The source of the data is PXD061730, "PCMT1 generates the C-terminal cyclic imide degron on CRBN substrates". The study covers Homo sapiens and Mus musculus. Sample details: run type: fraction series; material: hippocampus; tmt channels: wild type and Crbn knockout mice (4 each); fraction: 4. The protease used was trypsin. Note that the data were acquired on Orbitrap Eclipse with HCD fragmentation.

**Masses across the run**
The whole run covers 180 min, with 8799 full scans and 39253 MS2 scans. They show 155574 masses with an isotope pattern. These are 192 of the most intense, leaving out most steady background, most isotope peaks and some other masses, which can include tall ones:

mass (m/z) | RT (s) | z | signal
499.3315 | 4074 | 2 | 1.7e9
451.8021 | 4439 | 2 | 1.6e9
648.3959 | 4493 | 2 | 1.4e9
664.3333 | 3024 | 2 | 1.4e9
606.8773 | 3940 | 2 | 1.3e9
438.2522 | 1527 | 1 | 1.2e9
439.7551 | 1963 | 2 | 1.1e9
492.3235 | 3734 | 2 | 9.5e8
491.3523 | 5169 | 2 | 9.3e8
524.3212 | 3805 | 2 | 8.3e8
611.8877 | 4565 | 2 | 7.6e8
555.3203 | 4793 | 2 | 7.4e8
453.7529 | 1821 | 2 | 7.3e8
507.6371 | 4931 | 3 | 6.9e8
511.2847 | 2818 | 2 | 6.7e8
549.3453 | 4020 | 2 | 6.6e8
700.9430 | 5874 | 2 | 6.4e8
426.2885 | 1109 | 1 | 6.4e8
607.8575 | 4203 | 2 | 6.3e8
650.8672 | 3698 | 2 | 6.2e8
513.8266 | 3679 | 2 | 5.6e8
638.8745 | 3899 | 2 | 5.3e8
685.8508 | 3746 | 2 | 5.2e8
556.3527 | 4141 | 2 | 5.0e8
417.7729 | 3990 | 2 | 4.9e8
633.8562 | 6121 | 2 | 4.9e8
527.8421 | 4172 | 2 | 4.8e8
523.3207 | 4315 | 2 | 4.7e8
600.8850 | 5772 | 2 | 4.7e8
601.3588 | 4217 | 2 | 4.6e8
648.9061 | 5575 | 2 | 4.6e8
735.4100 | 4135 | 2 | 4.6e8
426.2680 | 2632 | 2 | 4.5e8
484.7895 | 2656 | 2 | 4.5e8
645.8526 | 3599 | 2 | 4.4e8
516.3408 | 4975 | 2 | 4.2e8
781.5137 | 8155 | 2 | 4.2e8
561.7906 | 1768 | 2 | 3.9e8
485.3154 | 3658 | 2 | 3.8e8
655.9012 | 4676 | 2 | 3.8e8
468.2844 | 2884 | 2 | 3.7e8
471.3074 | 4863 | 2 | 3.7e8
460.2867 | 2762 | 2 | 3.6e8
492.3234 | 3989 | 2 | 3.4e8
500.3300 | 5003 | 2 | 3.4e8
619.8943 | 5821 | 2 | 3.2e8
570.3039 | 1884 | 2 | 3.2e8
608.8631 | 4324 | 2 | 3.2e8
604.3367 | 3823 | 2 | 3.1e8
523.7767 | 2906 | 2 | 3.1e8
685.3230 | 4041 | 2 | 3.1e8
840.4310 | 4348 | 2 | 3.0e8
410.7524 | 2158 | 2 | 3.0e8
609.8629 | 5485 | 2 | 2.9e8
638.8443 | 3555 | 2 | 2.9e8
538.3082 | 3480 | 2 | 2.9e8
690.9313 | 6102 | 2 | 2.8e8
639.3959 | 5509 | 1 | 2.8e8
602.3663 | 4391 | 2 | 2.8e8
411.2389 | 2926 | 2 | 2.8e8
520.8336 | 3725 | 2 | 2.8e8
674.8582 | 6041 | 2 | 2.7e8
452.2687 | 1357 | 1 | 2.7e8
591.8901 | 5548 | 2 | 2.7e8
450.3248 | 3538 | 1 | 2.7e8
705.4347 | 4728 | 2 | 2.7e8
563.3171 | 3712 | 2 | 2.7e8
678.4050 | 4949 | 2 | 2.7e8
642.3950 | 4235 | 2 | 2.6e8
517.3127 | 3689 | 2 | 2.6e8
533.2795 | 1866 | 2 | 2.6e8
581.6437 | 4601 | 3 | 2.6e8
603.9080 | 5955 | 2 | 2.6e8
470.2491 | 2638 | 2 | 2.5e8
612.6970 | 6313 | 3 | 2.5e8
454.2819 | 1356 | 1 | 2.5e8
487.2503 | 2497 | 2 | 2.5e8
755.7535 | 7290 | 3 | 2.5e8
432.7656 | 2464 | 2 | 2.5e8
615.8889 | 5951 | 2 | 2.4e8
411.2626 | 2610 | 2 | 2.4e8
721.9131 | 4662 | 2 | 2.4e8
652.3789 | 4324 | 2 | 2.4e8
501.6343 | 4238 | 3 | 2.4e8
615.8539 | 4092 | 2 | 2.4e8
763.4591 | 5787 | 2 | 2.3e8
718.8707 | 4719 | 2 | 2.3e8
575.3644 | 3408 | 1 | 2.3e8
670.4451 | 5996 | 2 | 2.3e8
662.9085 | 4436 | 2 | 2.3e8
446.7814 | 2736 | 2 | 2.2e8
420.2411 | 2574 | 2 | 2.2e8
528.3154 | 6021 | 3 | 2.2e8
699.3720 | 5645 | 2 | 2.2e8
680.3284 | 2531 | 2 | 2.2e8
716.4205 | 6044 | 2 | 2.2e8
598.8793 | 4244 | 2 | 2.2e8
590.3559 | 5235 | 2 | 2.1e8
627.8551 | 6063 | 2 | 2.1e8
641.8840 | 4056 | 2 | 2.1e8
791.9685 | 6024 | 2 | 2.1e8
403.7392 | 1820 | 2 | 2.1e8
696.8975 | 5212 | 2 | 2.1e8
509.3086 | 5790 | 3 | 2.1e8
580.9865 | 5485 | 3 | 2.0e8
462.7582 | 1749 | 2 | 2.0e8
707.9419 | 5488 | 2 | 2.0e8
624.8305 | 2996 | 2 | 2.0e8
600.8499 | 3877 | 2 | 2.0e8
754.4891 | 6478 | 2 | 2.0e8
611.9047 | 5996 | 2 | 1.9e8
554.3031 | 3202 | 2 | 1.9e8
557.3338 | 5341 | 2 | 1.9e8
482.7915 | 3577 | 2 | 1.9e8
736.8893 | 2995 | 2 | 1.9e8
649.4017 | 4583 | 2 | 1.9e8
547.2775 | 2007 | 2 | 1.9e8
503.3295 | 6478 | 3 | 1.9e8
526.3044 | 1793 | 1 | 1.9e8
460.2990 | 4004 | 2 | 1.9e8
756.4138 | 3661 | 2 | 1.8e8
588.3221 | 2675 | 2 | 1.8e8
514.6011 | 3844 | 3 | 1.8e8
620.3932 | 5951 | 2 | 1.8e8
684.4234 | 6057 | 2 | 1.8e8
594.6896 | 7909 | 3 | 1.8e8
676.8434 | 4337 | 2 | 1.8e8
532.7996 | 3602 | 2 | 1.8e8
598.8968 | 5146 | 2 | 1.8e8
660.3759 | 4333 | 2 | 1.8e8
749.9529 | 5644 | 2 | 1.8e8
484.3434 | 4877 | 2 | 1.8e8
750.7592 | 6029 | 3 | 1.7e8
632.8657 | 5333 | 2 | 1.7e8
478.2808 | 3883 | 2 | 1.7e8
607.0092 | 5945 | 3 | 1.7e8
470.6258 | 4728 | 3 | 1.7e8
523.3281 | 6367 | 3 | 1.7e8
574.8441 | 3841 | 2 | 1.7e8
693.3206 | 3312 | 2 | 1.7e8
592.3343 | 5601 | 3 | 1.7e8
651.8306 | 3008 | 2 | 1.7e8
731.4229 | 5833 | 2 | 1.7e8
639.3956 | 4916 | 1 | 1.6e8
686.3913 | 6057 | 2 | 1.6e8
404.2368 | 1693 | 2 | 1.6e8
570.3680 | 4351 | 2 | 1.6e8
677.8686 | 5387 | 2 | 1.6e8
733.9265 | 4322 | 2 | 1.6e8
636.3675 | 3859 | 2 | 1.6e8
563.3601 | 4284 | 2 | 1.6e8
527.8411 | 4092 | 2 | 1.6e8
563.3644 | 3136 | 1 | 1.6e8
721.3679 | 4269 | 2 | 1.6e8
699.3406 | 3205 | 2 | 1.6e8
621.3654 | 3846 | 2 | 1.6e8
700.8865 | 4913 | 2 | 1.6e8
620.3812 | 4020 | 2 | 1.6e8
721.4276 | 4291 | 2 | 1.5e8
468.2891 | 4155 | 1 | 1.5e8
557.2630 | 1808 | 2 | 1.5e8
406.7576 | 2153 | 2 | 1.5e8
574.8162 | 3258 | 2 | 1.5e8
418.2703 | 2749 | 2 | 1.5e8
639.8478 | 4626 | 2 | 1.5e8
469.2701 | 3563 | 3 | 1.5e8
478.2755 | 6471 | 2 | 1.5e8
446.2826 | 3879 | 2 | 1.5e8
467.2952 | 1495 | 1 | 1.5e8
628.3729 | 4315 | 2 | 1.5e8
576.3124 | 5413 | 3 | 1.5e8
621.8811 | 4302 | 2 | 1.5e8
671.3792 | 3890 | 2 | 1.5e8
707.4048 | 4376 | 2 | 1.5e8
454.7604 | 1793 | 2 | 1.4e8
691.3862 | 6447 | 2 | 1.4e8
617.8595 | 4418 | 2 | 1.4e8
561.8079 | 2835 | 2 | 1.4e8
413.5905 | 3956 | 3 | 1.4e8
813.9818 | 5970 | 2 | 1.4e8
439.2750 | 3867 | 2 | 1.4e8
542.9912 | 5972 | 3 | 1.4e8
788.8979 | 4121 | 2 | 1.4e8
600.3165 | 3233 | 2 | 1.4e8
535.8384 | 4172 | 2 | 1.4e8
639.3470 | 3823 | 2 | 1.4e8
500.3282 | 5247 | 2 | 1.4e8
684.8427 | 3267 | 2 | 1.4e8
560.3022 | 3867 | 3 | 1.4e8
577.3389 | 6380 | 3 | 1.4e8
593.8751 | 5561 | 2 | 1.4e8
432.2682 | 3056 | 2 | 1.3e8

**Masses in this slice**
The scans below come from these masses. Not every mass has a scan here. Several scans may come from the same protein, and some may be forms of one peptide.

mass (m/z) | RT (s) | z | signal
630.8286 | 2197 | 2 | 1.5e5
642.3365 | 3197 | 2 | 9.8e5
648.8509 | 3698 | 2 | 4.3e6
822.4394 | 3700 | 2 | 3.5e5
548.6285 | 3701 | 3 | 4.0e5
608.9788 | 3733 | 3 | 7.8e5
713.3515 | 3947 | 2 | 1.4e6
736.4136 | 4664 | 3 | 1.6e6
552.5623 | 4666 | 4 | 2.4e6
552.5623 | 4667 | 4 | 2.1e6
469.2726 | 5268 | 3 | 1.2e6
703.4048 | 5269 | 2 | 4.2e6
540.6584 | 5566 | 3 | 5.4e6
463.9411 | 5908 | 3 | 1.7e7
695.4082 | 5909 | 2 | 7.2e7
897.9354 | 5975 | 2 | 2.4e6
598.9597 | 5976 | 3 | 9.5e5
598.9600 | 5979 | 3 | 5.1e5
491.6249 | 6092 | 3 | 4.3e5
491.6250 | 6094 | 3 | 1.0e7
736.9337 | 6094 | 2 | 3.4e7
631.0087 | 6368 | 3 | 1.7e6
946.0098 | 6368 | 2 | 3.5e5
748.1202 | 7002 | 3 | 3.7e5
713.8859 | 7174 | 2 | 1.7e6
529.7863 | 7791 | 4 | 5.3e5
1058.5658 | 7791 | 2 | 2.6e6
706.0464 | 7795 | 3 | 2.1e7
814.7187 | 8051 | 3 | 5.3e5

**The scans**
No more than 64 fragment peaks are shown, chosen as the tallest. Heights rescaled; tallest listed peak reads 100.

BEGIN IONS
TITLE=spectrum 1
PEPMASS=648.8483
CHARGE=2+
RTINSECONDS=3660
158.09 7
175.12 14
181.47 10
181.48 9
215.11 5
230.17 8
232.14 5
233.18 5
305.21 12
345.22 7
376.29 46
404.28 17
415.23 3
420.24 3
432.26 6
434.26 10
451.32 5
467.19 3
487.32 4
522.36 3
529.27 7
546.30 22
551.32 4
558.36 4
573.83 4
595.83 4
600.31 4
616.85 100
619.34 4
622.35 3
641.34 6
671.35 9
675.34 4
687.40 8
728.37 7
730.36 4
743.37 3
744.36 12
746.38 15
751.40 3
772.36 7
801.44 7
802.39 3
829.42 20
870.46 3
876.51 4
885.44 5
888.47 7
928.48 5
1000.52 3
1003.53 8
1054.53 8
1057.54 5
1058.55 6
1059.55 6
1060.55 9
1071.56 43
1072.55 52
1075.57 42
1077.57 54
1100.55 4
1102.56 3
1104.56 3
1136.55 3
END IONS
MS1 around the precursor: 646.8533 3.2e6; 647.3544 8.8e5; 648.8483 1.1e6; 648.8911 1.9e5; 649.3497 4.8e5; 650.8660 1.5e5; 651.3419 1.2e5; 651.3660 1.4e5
Candidate peptides:
  (+304.21)-VM(+15.99)AENSIGR | 99%
Fragment annotation: 616.85: precursor-CH4SO++, 376.29: a1+, 546.30: y5+, 829.42: y8-CH4SO+, 404.28: b1+, 746.38: y7+, 175.12: y1+, 305.21: tag ion, 687.40: b4-CH4SO+, 158.09: y1-NH3+, 345.22: y3+, 529.27: y5-NH3+, 888.47: b6-CH4SO+, 728.37: y7-H2O+, 801.44: b5-CH4SO+, 432.26: y4+, 215.11: y2-NH3+, 232.14: y2+, 558.36: b3-CH4SO+, 487.32: b2-CH4SO+, 675.34: y6+, 551.32: b2+, 1104.56: b8-H2O+, 415.23: y4-NH3+, 751.40: b4+, 622.35: b3+

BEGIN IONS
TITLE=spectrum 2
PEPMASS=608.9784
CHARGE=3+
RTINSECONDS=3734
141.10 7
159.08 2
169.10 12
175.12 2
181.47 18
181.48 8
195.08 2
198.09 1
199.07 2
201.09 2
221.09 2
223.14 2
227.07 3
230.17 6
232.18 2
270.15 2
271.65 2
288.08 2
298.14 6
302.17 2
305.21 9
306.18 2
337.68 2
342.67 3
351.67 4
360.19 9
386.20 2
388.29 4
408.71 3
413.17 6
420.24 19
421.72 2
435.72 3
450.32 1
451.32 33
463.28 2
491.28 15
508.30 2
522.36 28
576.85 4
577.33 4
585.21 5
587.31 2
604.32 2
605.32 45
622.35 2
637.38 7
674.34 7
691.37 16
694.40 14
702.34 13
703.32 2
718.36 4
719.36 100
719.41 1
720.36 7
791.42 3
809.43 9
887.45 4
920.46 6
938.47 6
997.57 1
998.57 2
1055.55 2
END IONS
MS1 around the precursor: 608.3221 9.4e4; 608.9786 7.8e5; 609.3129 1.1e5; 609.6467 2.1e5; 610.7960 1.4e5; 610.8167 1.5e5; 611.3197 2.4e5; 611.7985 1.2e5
Candidate peptides:
  (+304.21)-DANNPAEN(+0.98)GDAK(+304.21) | 99%
Fragment annotation: 719.36: b4+, 605.32: b3+, 451.32: y1+, 522.36: y2+, 420.24: b1+, 691.37: a4+, 491.28: b2+, 694.40: y4+, 702.34: b4-NH3+, 169.10: int(PA), 305.21: tag ion, 809.43: y5+, 141.10: int(PA-CO), 637.38: y3+, 920.46: y6-H2O+, 413.17: int(PAEN(+0.98)), 938.47: y6+, 298.14: int(PAE), 585.21: int(PAEN(+0.98)GD), 577.33: a3+, 887.45: b6+, 791.42: y5-H2O+, 463.28: a2+, 587.31: b3-H2O+, 288.08: int(N(+0.98)GD), 201.09: int(AE)

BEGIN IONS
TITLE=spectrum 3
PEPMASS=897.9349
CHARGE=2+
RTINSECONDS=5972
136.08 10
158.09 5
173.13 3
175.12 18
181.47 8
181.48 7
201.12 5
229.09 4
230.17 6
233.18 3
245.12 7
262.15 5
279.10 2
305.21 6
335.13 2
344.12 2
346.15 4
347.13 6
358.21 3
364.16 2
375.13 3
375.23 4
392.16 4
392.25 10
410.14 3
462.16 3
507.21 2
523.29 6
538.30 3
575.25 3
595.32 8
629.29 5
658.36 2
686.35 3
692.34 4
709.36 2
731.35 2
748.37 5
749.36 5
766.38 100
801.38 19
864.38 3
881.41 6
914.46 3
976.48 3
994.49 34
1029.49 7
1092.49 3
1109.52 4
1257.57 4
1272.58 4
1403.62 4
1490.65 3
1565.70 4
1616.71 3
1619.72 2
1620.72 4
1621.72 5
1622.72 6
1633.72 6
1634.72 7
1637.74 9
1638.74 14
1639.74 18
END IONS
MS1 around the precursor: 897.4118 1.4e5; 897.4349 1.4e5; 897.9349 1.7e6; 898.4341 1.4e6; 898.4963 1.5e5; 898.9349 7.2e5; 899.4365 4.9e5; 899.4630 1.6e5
Candidate peptides:
  (+304.21)-SMYDLDGNGYISR | 99%
Fragment annotation: 766.38: y7+, 994.49: y9+, 801.38: b4+, 175.12: y1+, 136.08: imm. Y, 392.25: b1+, 595.32: y5+, 245.12: y2-NH3+, 1029.49: b6+, 523.29: b2+, 305.21: tag ion, 881.41: y8+, 262.15: y2+, 749.36: y7-NH3+, 748.37: y7-H2O+, 158.09: y1-NH3+, 201.12: int(IS), 692.34: y6-NH3+, 1272.58: y11+, 229.09: int(GNG), 1109.52: y10+, 1403.62: y12+, 392.16: int(GNGY), 375.23: y3+, 1257.57: b9+, 686.35: b3+, 538.30: y4+, 914.46: b5+, 410.14: int(MYD), 864.38: y8-NH3+, 358.21: y3-NH3+, 976.48: y9-H2O+, 1092.49: y10-NH3+, 173.13: int(IS-CO), 279.10: int(YD), 335.13: int(NGY), 658.36: a3+, 709.36: y6+, 344.12: int(DGNG), 507.21: int(YDLD)

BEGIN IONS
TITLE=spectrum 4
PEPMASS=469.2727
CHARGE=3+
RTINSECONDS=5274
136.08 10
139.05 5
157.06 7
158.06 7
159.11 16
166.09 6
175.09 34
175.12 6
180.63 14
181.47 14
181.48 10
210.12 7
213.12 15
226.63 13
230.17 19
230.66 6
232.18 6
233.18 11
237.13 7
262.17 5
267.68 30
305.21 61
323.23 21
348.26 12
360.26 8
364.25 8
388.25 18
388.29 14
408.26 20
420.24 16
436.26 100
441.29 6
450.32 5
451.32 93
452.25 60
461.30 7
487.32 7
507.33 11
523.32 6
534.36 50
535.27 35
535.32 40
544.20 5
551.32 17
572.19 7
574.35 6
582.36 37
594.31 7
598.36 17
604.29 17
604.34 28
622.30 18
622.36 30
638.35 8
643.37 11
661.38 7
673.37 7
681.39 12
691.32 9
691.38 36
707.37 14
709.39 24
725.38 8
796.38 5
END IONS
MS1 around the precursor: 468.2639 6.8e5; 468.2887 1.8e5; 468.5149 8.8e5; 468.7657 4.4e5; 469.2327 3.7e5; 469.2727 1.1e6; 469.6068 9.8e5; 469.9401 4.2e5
Candidate peptides:
  (+304.21)-MVSSVM(+15.99)K(+304.21) | 95%
Fragment annotation: 436.26: b1+, 451.32: y1+, 305.21: tag ion, 534.36: y2-CH4SO+, 535.32: b2+, 691.38: b4-H2O+, 622.36: b3+, 604.34: b3-H2O+, 709.39: b4+, 408.26: a1+, 598.36: y2+, 681.39: a4+, 507.33: a2+

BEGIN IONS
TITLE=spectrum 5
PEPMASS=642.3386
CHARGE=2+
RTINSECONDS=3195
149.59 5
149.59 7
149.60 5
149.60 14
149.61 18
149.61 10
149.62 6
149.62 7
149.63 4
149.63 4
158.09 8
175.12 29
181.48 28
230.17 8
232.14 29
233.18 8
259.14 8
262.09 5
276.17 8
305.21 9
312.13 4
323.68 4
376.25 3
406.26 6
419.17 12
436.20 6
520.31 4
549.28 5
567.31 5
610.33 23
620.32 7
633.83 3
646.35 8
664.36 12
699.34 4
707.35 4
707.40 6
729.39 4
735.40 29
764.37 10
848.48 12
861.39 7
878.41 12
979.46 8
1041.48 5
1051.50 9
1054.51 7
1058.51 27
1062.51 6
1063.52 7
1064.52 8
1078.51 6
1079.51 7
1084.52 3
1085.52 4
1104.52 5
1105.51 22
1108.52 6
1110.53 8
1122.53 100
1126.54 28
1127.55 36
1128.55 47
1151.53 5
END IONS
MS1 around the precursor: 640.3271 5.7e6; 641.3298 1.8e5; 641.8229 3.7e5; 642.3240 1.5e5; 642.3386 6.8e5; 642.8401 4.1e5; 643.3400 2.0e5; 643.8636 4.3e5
Candidate peptides:
  (+304.21)-TNGSALC(+57.02)TR | 99%
Fragment annotation: 175.12: y1+, 735.40: b5+, 664.36: b4+, 419.17: y3-NH3+, 848.48: b6+, 878.41: y8+, 764.37: y7+, 305.21: tag ion, 158.09: y1-NH3+, 276.17: y2+, 646.35: b4-H2O+, 259.14: y2-NH3+, 861.39: y8-NH3+, 620.32: y5+, 436.20: y3+, 707.40: a5+, 406.26: b1+, 549.28: y4+, 707.35: y6+, 520.31: b2+, 633.83: precursor-NH3++

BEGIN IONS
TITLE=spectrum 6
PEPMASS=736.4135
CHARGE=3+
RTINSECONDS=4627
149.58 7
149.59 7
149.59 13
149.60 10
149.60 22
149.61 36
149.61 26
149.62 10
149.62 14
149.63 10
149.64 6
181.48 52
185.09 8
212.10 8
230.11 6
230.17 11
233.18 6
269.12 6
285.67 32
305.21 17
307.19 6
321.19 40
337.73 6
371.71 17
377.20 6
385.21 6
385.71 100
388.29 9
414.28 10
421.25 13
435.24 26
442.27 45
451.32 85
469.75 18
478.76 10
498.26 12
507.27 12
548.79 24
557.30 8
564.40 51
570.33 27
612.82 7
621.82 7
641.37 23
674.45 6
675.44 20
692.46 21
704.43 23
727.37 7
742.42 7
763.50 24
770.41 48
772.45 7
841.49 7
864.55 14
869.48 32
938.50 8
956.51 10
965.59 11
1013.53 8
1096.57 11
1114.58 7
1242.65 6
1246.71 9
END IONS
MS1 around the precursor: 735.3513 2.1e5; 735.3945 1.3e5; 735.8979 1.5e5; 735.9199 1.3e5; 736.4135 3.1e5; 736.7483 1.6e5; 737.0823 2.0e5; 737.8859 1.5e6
Candidate peptides:
  (+304.21)-HQAEVSGTQTTAQLK(+304.21) | 99%
Fragment annotation: 385.71: b4++, 451.32: y1+, 564.40: y2+, 770.41: b4+, 442.27: b1+, 321.19: b3++, 869.48: b5+, 285.67: b2++, 570.33: b2+, 435.24: b5++, 763.50: y4+, 548.79: b8-H2O++, 641.37: b3+, 692.46: y3+, 675.44: y3-NH3+, 469.75: b6-H2O++, 305.21: tag ion, 864.55: y5+, 498.26: b7-H2O++, 507.27: b7++, 1096.57: b8-H2O+, 965.59: y6+, 956.51: b6+, 414.28: a1+, 478.76: b6++, 1013.53: b7+, 938.50: b6-H2O+, 212.10: int(TQ-H2O), 621.82: b9++, 612.82: b9-H2O++, 742.42: a4+, 841.49: a5+, 1114.58: b8+, 377.20: b4-NH3++, 1242.65: b9+, 674.45: y3-H2O+, 230.11: int(TQ)

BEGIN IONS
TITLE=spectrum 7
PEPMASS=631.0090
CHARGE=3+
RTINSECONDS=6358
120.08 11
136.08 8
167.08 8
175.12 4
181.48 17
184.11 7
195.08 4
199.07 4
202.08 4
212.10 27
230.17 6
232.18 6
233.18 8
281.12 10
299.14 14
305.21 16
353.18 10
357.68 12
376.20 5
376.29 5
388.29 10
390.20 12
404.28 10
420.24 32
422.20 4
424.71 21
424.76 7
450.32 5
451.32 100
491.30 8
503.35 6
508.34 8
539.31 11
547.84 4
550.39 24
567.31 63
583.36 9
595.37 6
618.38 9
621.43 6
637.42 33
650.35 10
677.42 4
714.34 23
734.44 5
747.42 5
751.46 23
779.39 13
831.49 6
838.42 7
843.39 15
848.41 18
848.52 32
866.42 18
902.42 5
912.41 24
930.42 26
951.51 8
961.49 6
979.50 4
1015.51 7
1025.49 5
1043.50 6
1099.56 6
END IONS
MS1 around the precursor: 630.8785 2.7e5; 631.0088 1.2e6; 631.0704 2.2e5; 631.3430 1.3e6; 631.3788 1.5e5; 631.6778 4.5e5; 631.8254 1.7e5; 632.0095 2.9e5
Candidate peptides:
  (+304.21)-DFM(+15.99)ESLPNSVK(+304.21) | 99%
Fragment annotation: 451.32: y1+, 567.31: b2+, 637.42: y3+, 848.52: y5+, 420.24: b1+, 212.10: int(PN), 930.42: b5+, 550.39: y2+, 912.41: b5-H2O+, 714.34: b3+, 751.46: y4+, 866.42: b5-CH4SO+, 305.21: tag ion, 843.39: b4+, 299.14: int(PNS), 779.39: b4-CH4SO+, 539.31: a2+, 120.08: imm. F, 650.35: b3-CH4SO+, 281.12: int(PNS-H2O), 424.76: y5++, 184.11: int(PN-CO), 1015.51: a6+, 1043.50: b6+, 831.49: y5-NH3+, 734.44: y4-NH3+, 1025.49: b6-H2O+, 902.42: a5+, 202.08: int(NS), 979.50: b6-CH4SO+

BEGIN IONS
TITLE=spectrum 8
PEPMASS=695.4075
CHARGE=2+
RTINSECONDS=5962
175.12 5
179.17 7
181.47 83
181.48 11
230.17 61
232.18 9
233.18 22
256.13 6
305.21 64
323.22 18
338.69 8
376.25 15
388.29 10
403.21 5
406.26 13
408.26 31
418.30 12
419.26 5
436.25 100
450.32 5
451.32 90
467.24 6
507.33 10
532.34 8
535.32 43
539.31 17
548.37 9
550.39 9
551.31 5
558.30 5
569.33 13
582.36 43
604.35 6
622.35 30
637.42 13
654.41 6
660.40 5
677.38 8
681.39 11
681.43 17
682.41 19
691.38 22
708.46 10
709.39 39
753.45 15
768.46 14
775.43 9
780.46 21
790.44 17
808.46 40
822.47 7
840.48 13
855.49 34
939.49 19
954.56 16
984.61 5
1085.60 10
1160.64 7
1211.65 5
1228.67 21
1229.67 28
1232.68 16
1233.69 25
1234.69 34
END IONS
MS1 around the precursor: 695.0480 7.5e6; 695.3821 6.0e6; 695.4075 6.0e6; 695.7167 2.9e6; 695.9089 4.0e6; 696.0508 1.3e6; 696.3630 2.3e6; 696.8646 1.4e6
Against scan 4, this peptide measures about 16.00 Da lighter. Shared peaks include that scan's b1+, b2+, b3+, b4+ and y1+. Moved by the same mass: that scan's y2+ to 582.36.
Candidate peptides:
  (+304.21)-MVSSVMK(+304.21) | 99%
Fragment annotation: 436.25: b1+, 451.32: y1+, 305.21: tag ion, 582.36: y2+, 535.32: b2+, 808.46: b5+, 709.39: b4+, 855.49: y5+, 408.26: a1+, 622.35: b3+, 691.38: b4-H2O+, 780.46: a5+, 939.49: b6+, 681.43: y3+, 790.44: b5-H2O+, 954.56: y6+, 768.46: y4+, 681.39: a4+, 507.33: a2+, 604.35: b3-H2O+

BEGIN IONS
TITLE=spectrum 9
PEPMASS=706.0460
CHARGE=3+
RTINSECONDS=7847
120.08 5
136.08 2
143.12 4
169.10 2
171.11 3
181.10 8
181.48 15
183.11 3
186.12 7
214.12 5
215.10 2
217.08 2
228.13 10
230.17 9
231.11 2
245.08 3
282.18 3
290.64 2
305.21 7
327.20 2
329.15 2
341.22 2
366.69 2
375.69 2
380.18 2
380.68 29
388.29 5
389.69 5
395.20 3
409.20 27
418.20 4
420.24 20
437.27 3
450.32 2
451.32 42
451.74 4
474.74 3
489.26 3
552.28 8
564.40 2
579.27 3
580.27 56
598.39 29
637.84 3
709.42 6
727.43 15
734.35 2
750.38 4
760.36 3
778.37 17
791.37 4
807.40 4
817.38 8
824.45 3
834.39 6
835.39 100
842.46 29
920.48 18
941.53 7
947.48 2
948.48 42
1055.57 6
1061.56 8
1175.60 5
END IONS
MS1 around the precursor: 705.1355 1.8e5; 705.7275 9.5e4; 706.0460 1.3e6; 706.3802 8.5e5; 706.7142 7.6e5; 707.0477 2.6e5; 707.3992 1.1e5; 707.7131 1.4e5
Candidate peptides:
  (+304.21)-DC(+57.02)PTGILNVDEFK(+304.21) | 99%
Fragment annotation: 835.39: b5+, 580.27: b2+, 451.32: y1+, 948.48: b6+, 598.39: y2+, 842.46: y4+, 420.24: b1+, 920.48: a6+, 778.37: b4+, 727.43: y3+, 228.13: int(LN), 817.38: b5-H2O+, 1061.56: b7+, 552.28: a2+, 186.12: int(NV-CO), 305.21: tag ion, 941.53: y5+, 709.42: y3-H2O+, 1055.57: y6+, 214.12: int(NV), 120.08: imm. F, 1175.60: b8+, 143.12: int(GI-CO), 750.38: a4+, 807.40: a5+, 760.36: b4-H2O+, 245.08: int(DE), 171.11: int(GI), 824.45: y4-H2O+, 215.10: int(VD), 341.22: int(ILN), 329.15: int(NVD), 327.20: int(LNV), 217.08: int(DE-CO)

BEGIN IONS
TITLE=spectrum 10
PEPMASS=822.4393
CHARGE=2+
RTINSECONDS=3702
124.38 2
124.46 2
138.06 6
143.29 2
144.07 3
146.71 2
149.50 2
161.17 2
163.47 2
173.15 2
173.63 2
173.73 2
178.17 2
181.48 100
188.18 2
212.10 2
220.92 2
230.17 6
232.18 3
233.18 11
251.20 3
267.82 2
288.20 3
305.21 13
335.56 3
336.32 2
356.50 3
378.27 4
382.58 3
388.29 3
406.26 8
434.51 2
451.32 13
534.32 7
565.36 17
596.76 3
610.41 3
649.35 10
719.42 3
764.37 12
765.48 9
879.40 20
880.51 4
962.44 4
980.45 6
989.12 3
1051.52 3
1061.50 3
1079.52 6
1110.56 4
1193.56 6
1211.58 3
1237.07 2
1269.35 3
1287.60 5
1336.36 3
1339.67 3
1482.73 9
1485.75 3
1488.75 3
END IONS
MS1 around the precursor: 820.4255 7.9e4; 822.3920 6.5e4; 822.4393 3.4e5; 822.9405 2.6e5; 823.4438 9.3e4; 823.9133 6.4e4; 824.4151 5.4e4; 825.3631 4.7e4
Candidate peptides:
  (+304.21)-TQDDDTVNK(+304.21) | 99%
Fragment annotation: 879.40: b5+, 565.36: y2+, 305.21: tag ion, 451.32: y1+, 764.37: b4+, 649.35: b3+, 765.48: y4+, 406.26: b1+, 534.32: b2+, 1079.52: b7+, 980.45: b6+, 1193.56: b8+, 962.44: b6-H2O+, 1110.56: y7+, 378.27: a1+, 880.51: y5+, 1051.52: a7+, 1061.50: b7-H2O+

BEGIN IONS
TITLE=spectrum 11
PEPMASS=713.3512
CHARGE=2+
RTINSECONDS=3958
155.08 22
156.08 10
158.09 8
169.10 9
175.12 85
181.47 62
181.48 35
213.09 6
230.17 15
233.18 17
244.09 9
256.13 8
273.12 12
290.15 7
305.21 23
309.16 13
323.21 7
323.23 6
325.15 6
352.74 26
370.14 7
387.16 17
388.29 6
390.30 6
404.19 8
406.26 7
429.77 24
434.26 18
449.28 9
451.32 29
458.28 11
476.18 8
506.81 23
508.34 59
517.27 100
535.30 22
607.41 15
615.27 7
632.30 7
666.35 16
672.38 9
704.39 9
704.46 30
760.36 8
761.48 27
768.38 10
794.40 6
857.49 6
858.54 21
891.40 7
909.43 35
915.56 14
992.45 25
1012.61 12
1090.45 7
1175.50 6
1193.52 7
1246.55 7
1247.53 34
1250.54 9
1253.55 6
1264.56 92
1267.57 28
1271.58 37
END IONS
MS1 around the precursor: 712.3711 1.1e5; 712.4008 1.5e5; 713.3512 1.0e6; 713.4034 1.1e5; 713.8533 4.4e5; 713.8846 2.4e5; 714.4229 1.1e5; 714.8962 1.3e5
Candidate peptides:
  (+304.21)-ETMQDLNDR | 99%
Fragment annotation: 517.27: y4+, 175.12: y1+, 909.43: b5+, 992.45: y8+, 305.21: tag ion, 535.30: b2+, 434.26: b1+, 387.16: y3-NH3+, 666.35: b3+, 273.12: y2-NH3+, 158.09: y1-NH3+, 404.19: y3+, 760.36: y6+, 476.18: int(TMQD), 290.15: y2+, 891.40: y7+, 632.30: y5+, 406.26: a1+, 615.27: y5-NH3+, 794.40: b4+

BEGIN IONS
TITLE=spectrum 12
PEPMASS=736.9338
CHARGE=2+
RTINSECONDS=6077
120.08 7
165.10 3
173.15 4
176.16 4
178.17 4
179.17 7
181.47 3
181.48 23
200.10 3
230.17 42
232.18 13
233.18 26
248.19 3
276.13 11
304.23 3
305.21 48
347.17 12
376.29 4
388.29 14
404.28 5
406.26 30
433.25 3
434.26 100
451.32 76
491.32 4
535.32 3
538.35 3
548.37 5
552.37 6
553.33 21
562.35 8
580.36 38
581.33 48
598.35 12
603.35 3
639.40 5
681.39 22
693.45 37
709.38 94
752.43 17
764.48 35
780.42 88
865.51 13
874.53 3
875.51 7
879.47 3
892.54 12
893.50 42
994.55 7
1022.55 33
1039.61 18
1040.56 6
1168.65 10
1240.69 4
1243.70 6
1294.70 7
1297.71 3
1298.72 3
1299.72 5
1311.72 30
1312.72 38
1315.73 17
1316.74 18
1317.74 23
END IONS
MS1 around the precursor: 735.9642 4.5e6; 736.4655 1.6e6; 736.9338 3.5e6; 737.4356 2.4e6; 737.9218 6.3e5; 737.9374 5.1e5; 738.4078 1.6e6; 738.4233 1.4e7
Candidate peptides:
  (+304.21)-EFQALEK(+304.21) | 99%
Fragment annotation: 434.26: b1+, 709.38: b3+, 780.42: b4+, 451.32: y1+, 581.33: b2+, 305.21: tag ion, 893.50: b5+, 580.36: y2+, 693.45: y3+, 764.48: y4+, 1022.55: b6+, 406.26: a1+, 681.39: a3+, 553.33: a2+, 1039.61: y6+, 752.43: a4+, 865.51: a5+, 892.54: y5+, 347.17: int(FQA), 276.13: int(FQ), 562.35: y2-H2O+, 875.51: y5-NH3+, 994.55: a6+, 120.08: imm. F, 200.10: int(QA), 874.53: y5-H2O+

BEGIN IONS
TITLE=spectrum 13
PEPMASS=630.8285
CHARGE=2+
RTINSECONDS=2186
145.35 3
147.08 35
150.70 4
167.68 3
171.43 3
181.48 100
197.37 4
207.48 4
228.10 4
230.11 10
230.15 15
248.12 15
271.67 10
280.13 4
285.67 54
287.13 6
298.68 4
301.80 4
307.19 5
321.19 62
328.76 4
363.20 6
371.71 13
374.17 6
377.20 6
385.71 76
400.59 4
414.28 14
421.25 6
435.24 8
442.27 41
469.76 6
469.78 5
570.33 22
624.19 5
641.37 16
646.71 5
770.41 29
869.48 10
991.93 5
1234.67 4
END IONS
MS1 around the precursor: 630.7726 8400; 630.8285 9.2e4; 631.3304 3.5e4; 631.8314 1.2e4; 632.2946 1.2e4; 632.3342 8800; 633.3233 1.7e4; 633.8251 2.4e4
Against scan 6, this peptide measures about 946.58 Da lighter. Recurring here: that scan's b1+, b2+, b3+, b4+, b4++, b5+ and b5++.
Candidate peptides:
  (+304.21)-HQAEVSGTQ | 99%
Fragment annotation: 385.71: b4++, 442.27: b1+, 147.08: y1+, 770.41: b4+, 570.33: b2+, 641.37: b3+, 248.12: y2+, 414.28: a1+, 869.48: b5+, 230.11: y2-H2O+, 435.24: b5++, 469.76: b6-H2O++, 377.20: b4-NH3++, 287.13: y3-H2O+, 374.17: y4-H2O+

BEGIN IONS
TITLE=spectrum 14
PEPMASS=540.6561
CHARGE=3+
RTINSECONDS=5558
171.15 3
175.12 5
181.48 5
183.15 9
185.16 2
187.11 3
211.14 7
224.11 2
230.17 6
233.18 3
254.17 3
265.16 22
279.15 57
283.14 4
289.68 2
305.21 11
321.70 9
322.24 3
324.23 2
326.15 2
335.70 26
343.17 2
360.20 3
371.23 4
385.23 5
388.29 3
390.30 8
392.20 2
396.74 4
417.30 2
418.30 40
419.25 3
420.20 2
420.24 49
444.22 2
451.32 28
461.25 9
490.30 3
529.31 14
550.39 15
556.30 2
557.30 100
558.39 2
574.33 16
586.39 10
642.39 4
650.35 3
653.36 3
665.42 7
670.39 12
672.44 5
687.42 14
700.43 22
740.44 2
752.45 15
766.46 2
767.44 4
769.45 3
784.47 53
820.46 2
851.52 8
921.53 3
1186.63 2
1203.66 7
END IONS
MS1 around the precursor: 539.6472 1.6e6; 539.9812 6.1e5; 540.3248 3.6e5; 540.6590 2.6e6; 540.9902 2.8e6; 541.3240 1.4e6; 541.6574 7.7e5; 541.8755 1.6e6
Candidate peptides:
  (+304.21)-DHLVVSDVK(+304.21) | 99%
Fragment annotation: 557.30: b2+, 279.15: b2++, 420.24: b1+, 451.32: y1+, 335.70: b3++, 550.39: y2+, 752.45: y4+, 529.31: a2+, 670.39: b3+, 305.21: tag ion, 851.52: y5+, 665.42: y3+, 385.23: b4++, 642.39: a3+, 769.45: b4+, 187.11: int(VS)

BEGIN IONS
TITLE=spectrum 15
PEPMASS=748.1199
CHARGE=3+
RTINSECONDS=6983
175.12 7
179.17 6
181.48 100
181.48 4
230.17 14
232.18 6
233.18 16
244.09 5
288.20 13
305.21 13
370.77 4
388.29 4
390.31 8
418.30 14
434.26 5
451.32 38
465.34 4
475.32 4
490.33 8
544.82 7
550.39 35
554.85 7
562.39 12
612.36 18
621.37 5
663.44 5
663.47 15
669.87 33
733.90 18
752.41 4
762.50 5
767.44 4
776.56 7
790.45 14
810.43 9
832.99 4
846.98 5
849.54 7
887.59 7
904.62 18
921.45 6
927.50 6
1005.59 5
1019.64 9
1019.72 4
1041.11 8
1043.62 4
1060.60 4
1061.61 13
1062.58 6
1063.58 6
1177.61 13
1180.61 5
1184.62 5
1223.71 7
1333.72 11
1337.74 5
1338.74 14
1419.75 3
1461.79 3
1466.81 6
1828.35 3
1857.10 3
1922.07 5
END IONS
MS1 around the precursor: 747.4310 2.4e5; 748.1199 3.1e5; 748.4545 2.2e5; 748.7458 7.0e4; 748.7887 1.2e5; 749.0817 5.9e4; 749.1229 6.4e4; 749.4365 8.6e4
Candidate peptides:
  (+304.21)-IK(+304.21)EEDN(+0.98)QLIVK(+304.21) | 99%
Fragment annotation: 451.32: y1+, 550.39: y2+, 669.87: b6++, 612.36: b5++, 733.90: b7++, 904.62: y5+, 663.47: y3+, 418.30: b1+, 790.45: b8++, 1338.74: b6+, 305.21: tag ion, 1019.64: y6+, 390.31: a1+, 490.33: b3++, 776.56: y4+, 887.59: y5-NH3+, 1223.71: b5+, 554.85: b4++, 1466.81: b7+, 846.98: b9++, 244.09: int(N(+0.98)Q)

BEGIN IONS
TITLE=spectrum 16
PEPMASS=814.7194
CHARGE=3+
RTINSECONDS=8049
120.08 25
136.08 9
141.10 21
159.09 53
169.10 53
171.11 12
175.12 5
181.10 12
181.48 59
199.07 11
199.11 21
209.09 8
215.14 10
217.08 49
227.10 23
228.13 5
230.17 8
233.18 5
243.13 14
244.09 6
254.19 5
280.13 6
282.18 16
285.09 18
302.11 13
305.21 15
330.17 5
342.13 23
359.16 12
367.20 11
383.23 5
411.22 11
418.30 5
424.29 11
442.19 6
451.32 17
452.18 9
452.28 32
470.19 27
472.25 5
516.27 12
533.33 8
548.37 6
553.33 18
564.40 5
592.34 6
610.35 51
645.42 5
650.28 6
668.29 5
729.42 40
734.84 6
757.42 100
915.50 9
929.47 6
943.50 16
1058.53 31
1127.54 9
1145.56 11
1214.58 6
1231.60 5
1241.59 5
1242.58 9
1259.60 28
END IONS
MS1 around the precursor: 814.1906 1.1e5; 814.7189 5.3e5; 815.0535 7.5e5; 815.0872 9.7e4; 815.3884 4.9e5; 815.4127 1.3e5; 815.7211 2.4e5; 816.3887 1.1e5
Candidate peptides:
  (+304.21)-FTGFWDSNPEDQPTPAIES | 99%
Fragment annotation: 757.42: b4+, 169.10: int(PA), 159.09: imm. W, 610.35: b3+, 217.08: y2-H2O+, 729.42: a4+, 452.28: b1+, 1058.53: b6+, 1259.60: b8+, 470.19: int(PEDQ), 120.08: imm. F, 342.13: int(PED), 227.10: int(PE), 199.11: int(PT), 141.10: int(PA-CO), 553.33: b2+, 282.18: int(PAI), 943.50: b5+, 305.21: tag ion, 243.13: int(IE), 302.11: int(WD), 171.11: int(PT-CO), 181.10: int(PT-H2O), 516.27: y5+, 367.20: int(PTPA), 1145.56: b7+, 411.22: int(PAIE), 424.29: a1+, 215.14: int(IE-CO), 1242.58: b8-NH3+, 915.50: a5+, 1127.54: b7-H2O+, 209.09: int(PE-H2O), 442.19: int(DQPT), 244.09: int(DQ), 592.34: b3-H2O+, 1241.59: b8-H2O+, 668.29: int(PEDQPT), 330.17: y3-H2O+, 383.23: int(TPAI), 1231.60: a8+

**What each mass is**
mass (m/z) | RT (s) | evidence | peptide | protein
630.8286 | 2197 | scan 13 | (+304.21)-HQAEVSGTQ | Nrcam
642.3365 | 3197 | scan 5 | (+304.21)-TNGSALC(+57.02)TR | Flii
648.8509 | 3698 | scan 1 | (+304.21)-VM(+15.99)AENSIGR | Nrcam
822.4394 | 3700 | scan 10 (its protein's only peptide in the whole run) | (+304.21)-TQDDDTVNK(+304.21) | Ppip5k2 (rests on one peptide)
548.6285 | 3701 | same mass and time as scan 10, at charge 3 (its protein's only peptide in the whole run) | (+304.21)-TQDDDTVNK(+304.21) | Ppip5k2 (rests on one peptide)
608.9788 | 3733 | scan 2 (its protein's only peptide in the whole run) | (+304.21)-DANNPAEN(+0.98)GDAK(+304.21) | Hmgn2 (rests on one peptide)
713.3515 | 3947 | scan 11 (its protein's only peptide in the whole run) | (+304.21)-ETMQDLNDR | Krt18 (or a close relative) (rests on one peptide)
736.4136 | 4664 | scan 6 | (+304.21)-HQAEVSGTQTTAQLK(+304.21) | Nrcam
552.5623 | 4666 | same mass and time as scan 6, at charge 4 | (+304.21)-HQAEVSGTQTTAQLK(+304.21) | Nrcam
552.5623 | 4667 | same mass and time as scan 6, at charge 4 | (+304.21)-HQAEVSGTQTTAQLK(+304.21) | Nrcam
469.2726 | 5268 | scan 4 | (+304.21)-MVSSVM(+15.99)K(+304.21) | Hpca (or a close relative)
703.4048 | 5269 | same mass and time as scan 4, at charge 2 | (+304.21)-MVSSVM(+15.99)K(+304.21) | Hpca (or a close relative)
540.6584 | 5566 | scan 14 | (+304.21)-DHLVVSDVK(+304.21) | Nrcam
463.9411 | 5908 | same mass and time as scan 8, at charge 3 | (+304.21)-MVSSVMK(+304.21) | Hpca (or a close relative)
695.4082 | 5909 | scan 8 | (+304.21)-MVSSVMK(+304.21) | Hpca (or a close relative)
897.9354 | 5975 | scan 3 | (+304.21)-SMYDLDGNGYISR | Hpca (or a close relative)
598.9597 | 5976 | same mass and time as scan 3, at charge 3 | (+304.21)-SMYDLDGNGYISR | Hpca (or a close relative)
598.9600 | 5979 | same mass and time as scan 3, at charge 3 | (+304.21)-SMYDLDGNGYISR | Hpca (or a close relative)
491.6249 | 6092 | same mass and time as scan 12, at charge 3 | (+304.21)-EFQALEK(+304.21) | Nap1l5 (or a close relative)
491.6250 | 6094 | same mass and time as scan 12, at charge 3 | (+304.21)-EFQALEK(+304.21) | Nap1l5 (or a close relative)
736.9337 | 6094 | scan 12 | (+304.21)-EFQALEK(+304.21) | Nap1l5 (or a close relative)
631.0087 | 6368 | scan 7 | (+304.21)-DFM(+15.99)ESLPNSVK(+304.21) | Nap1l5
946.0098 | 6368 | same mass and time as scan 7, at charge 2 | (+304.21)-DFM(+15.99)ESLPNSVK(+304.21) | Nap1l5
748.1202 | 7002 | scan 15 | (+304.21)-IK(+304.21)EEDN(+0.98)QLIVK(+304.21) | Cd82
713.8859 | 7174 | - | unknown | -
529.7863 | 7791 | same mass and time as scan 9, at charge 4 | (+304.21)-DC(+57.02)PTGILNVDEFK(+304.21) | Hpca
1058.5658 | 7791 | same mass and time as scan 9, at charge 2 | (+304.21)-DC(+57.02)PTGILNVDEFK(+304.21) | Hpca
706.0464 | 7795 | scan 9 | (+304.21)-DC(+57.02)PTGILNVDEFK(+304.21) | Hpca
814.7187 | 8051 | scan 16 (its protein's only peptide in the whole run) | (+304.21)-FTGFWDSNPEDQPTPAIES | Apoc3 (rests on one peptide)

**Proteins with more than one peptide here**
- Scans 1, 6, 13 and 14: 4 peptides of Neuronal cell adhesion molecule (Nrcam, Q810U4). These scans cover residues 593-601, 690-704 and 715-723 of its 1256 residues.
- Scans 3, 4, 8 and 9: 3 peptides of Neuron-specific calcium-binding protein hippocalcin (Hpca, P84075). These scans cover residues 37-49, 106-118 and 131-137 of its 193 residues. 2 of the peptides could also come from a close relative.
- Scans 7 and 12: 2 peptides of Nucleosome assembly protein 1-like 5 (Nap1l5, Q9JJF0). These scans cover residues 55-65 and 88-94 of its 156 residues. 1 of the peptides could also come from a close relative.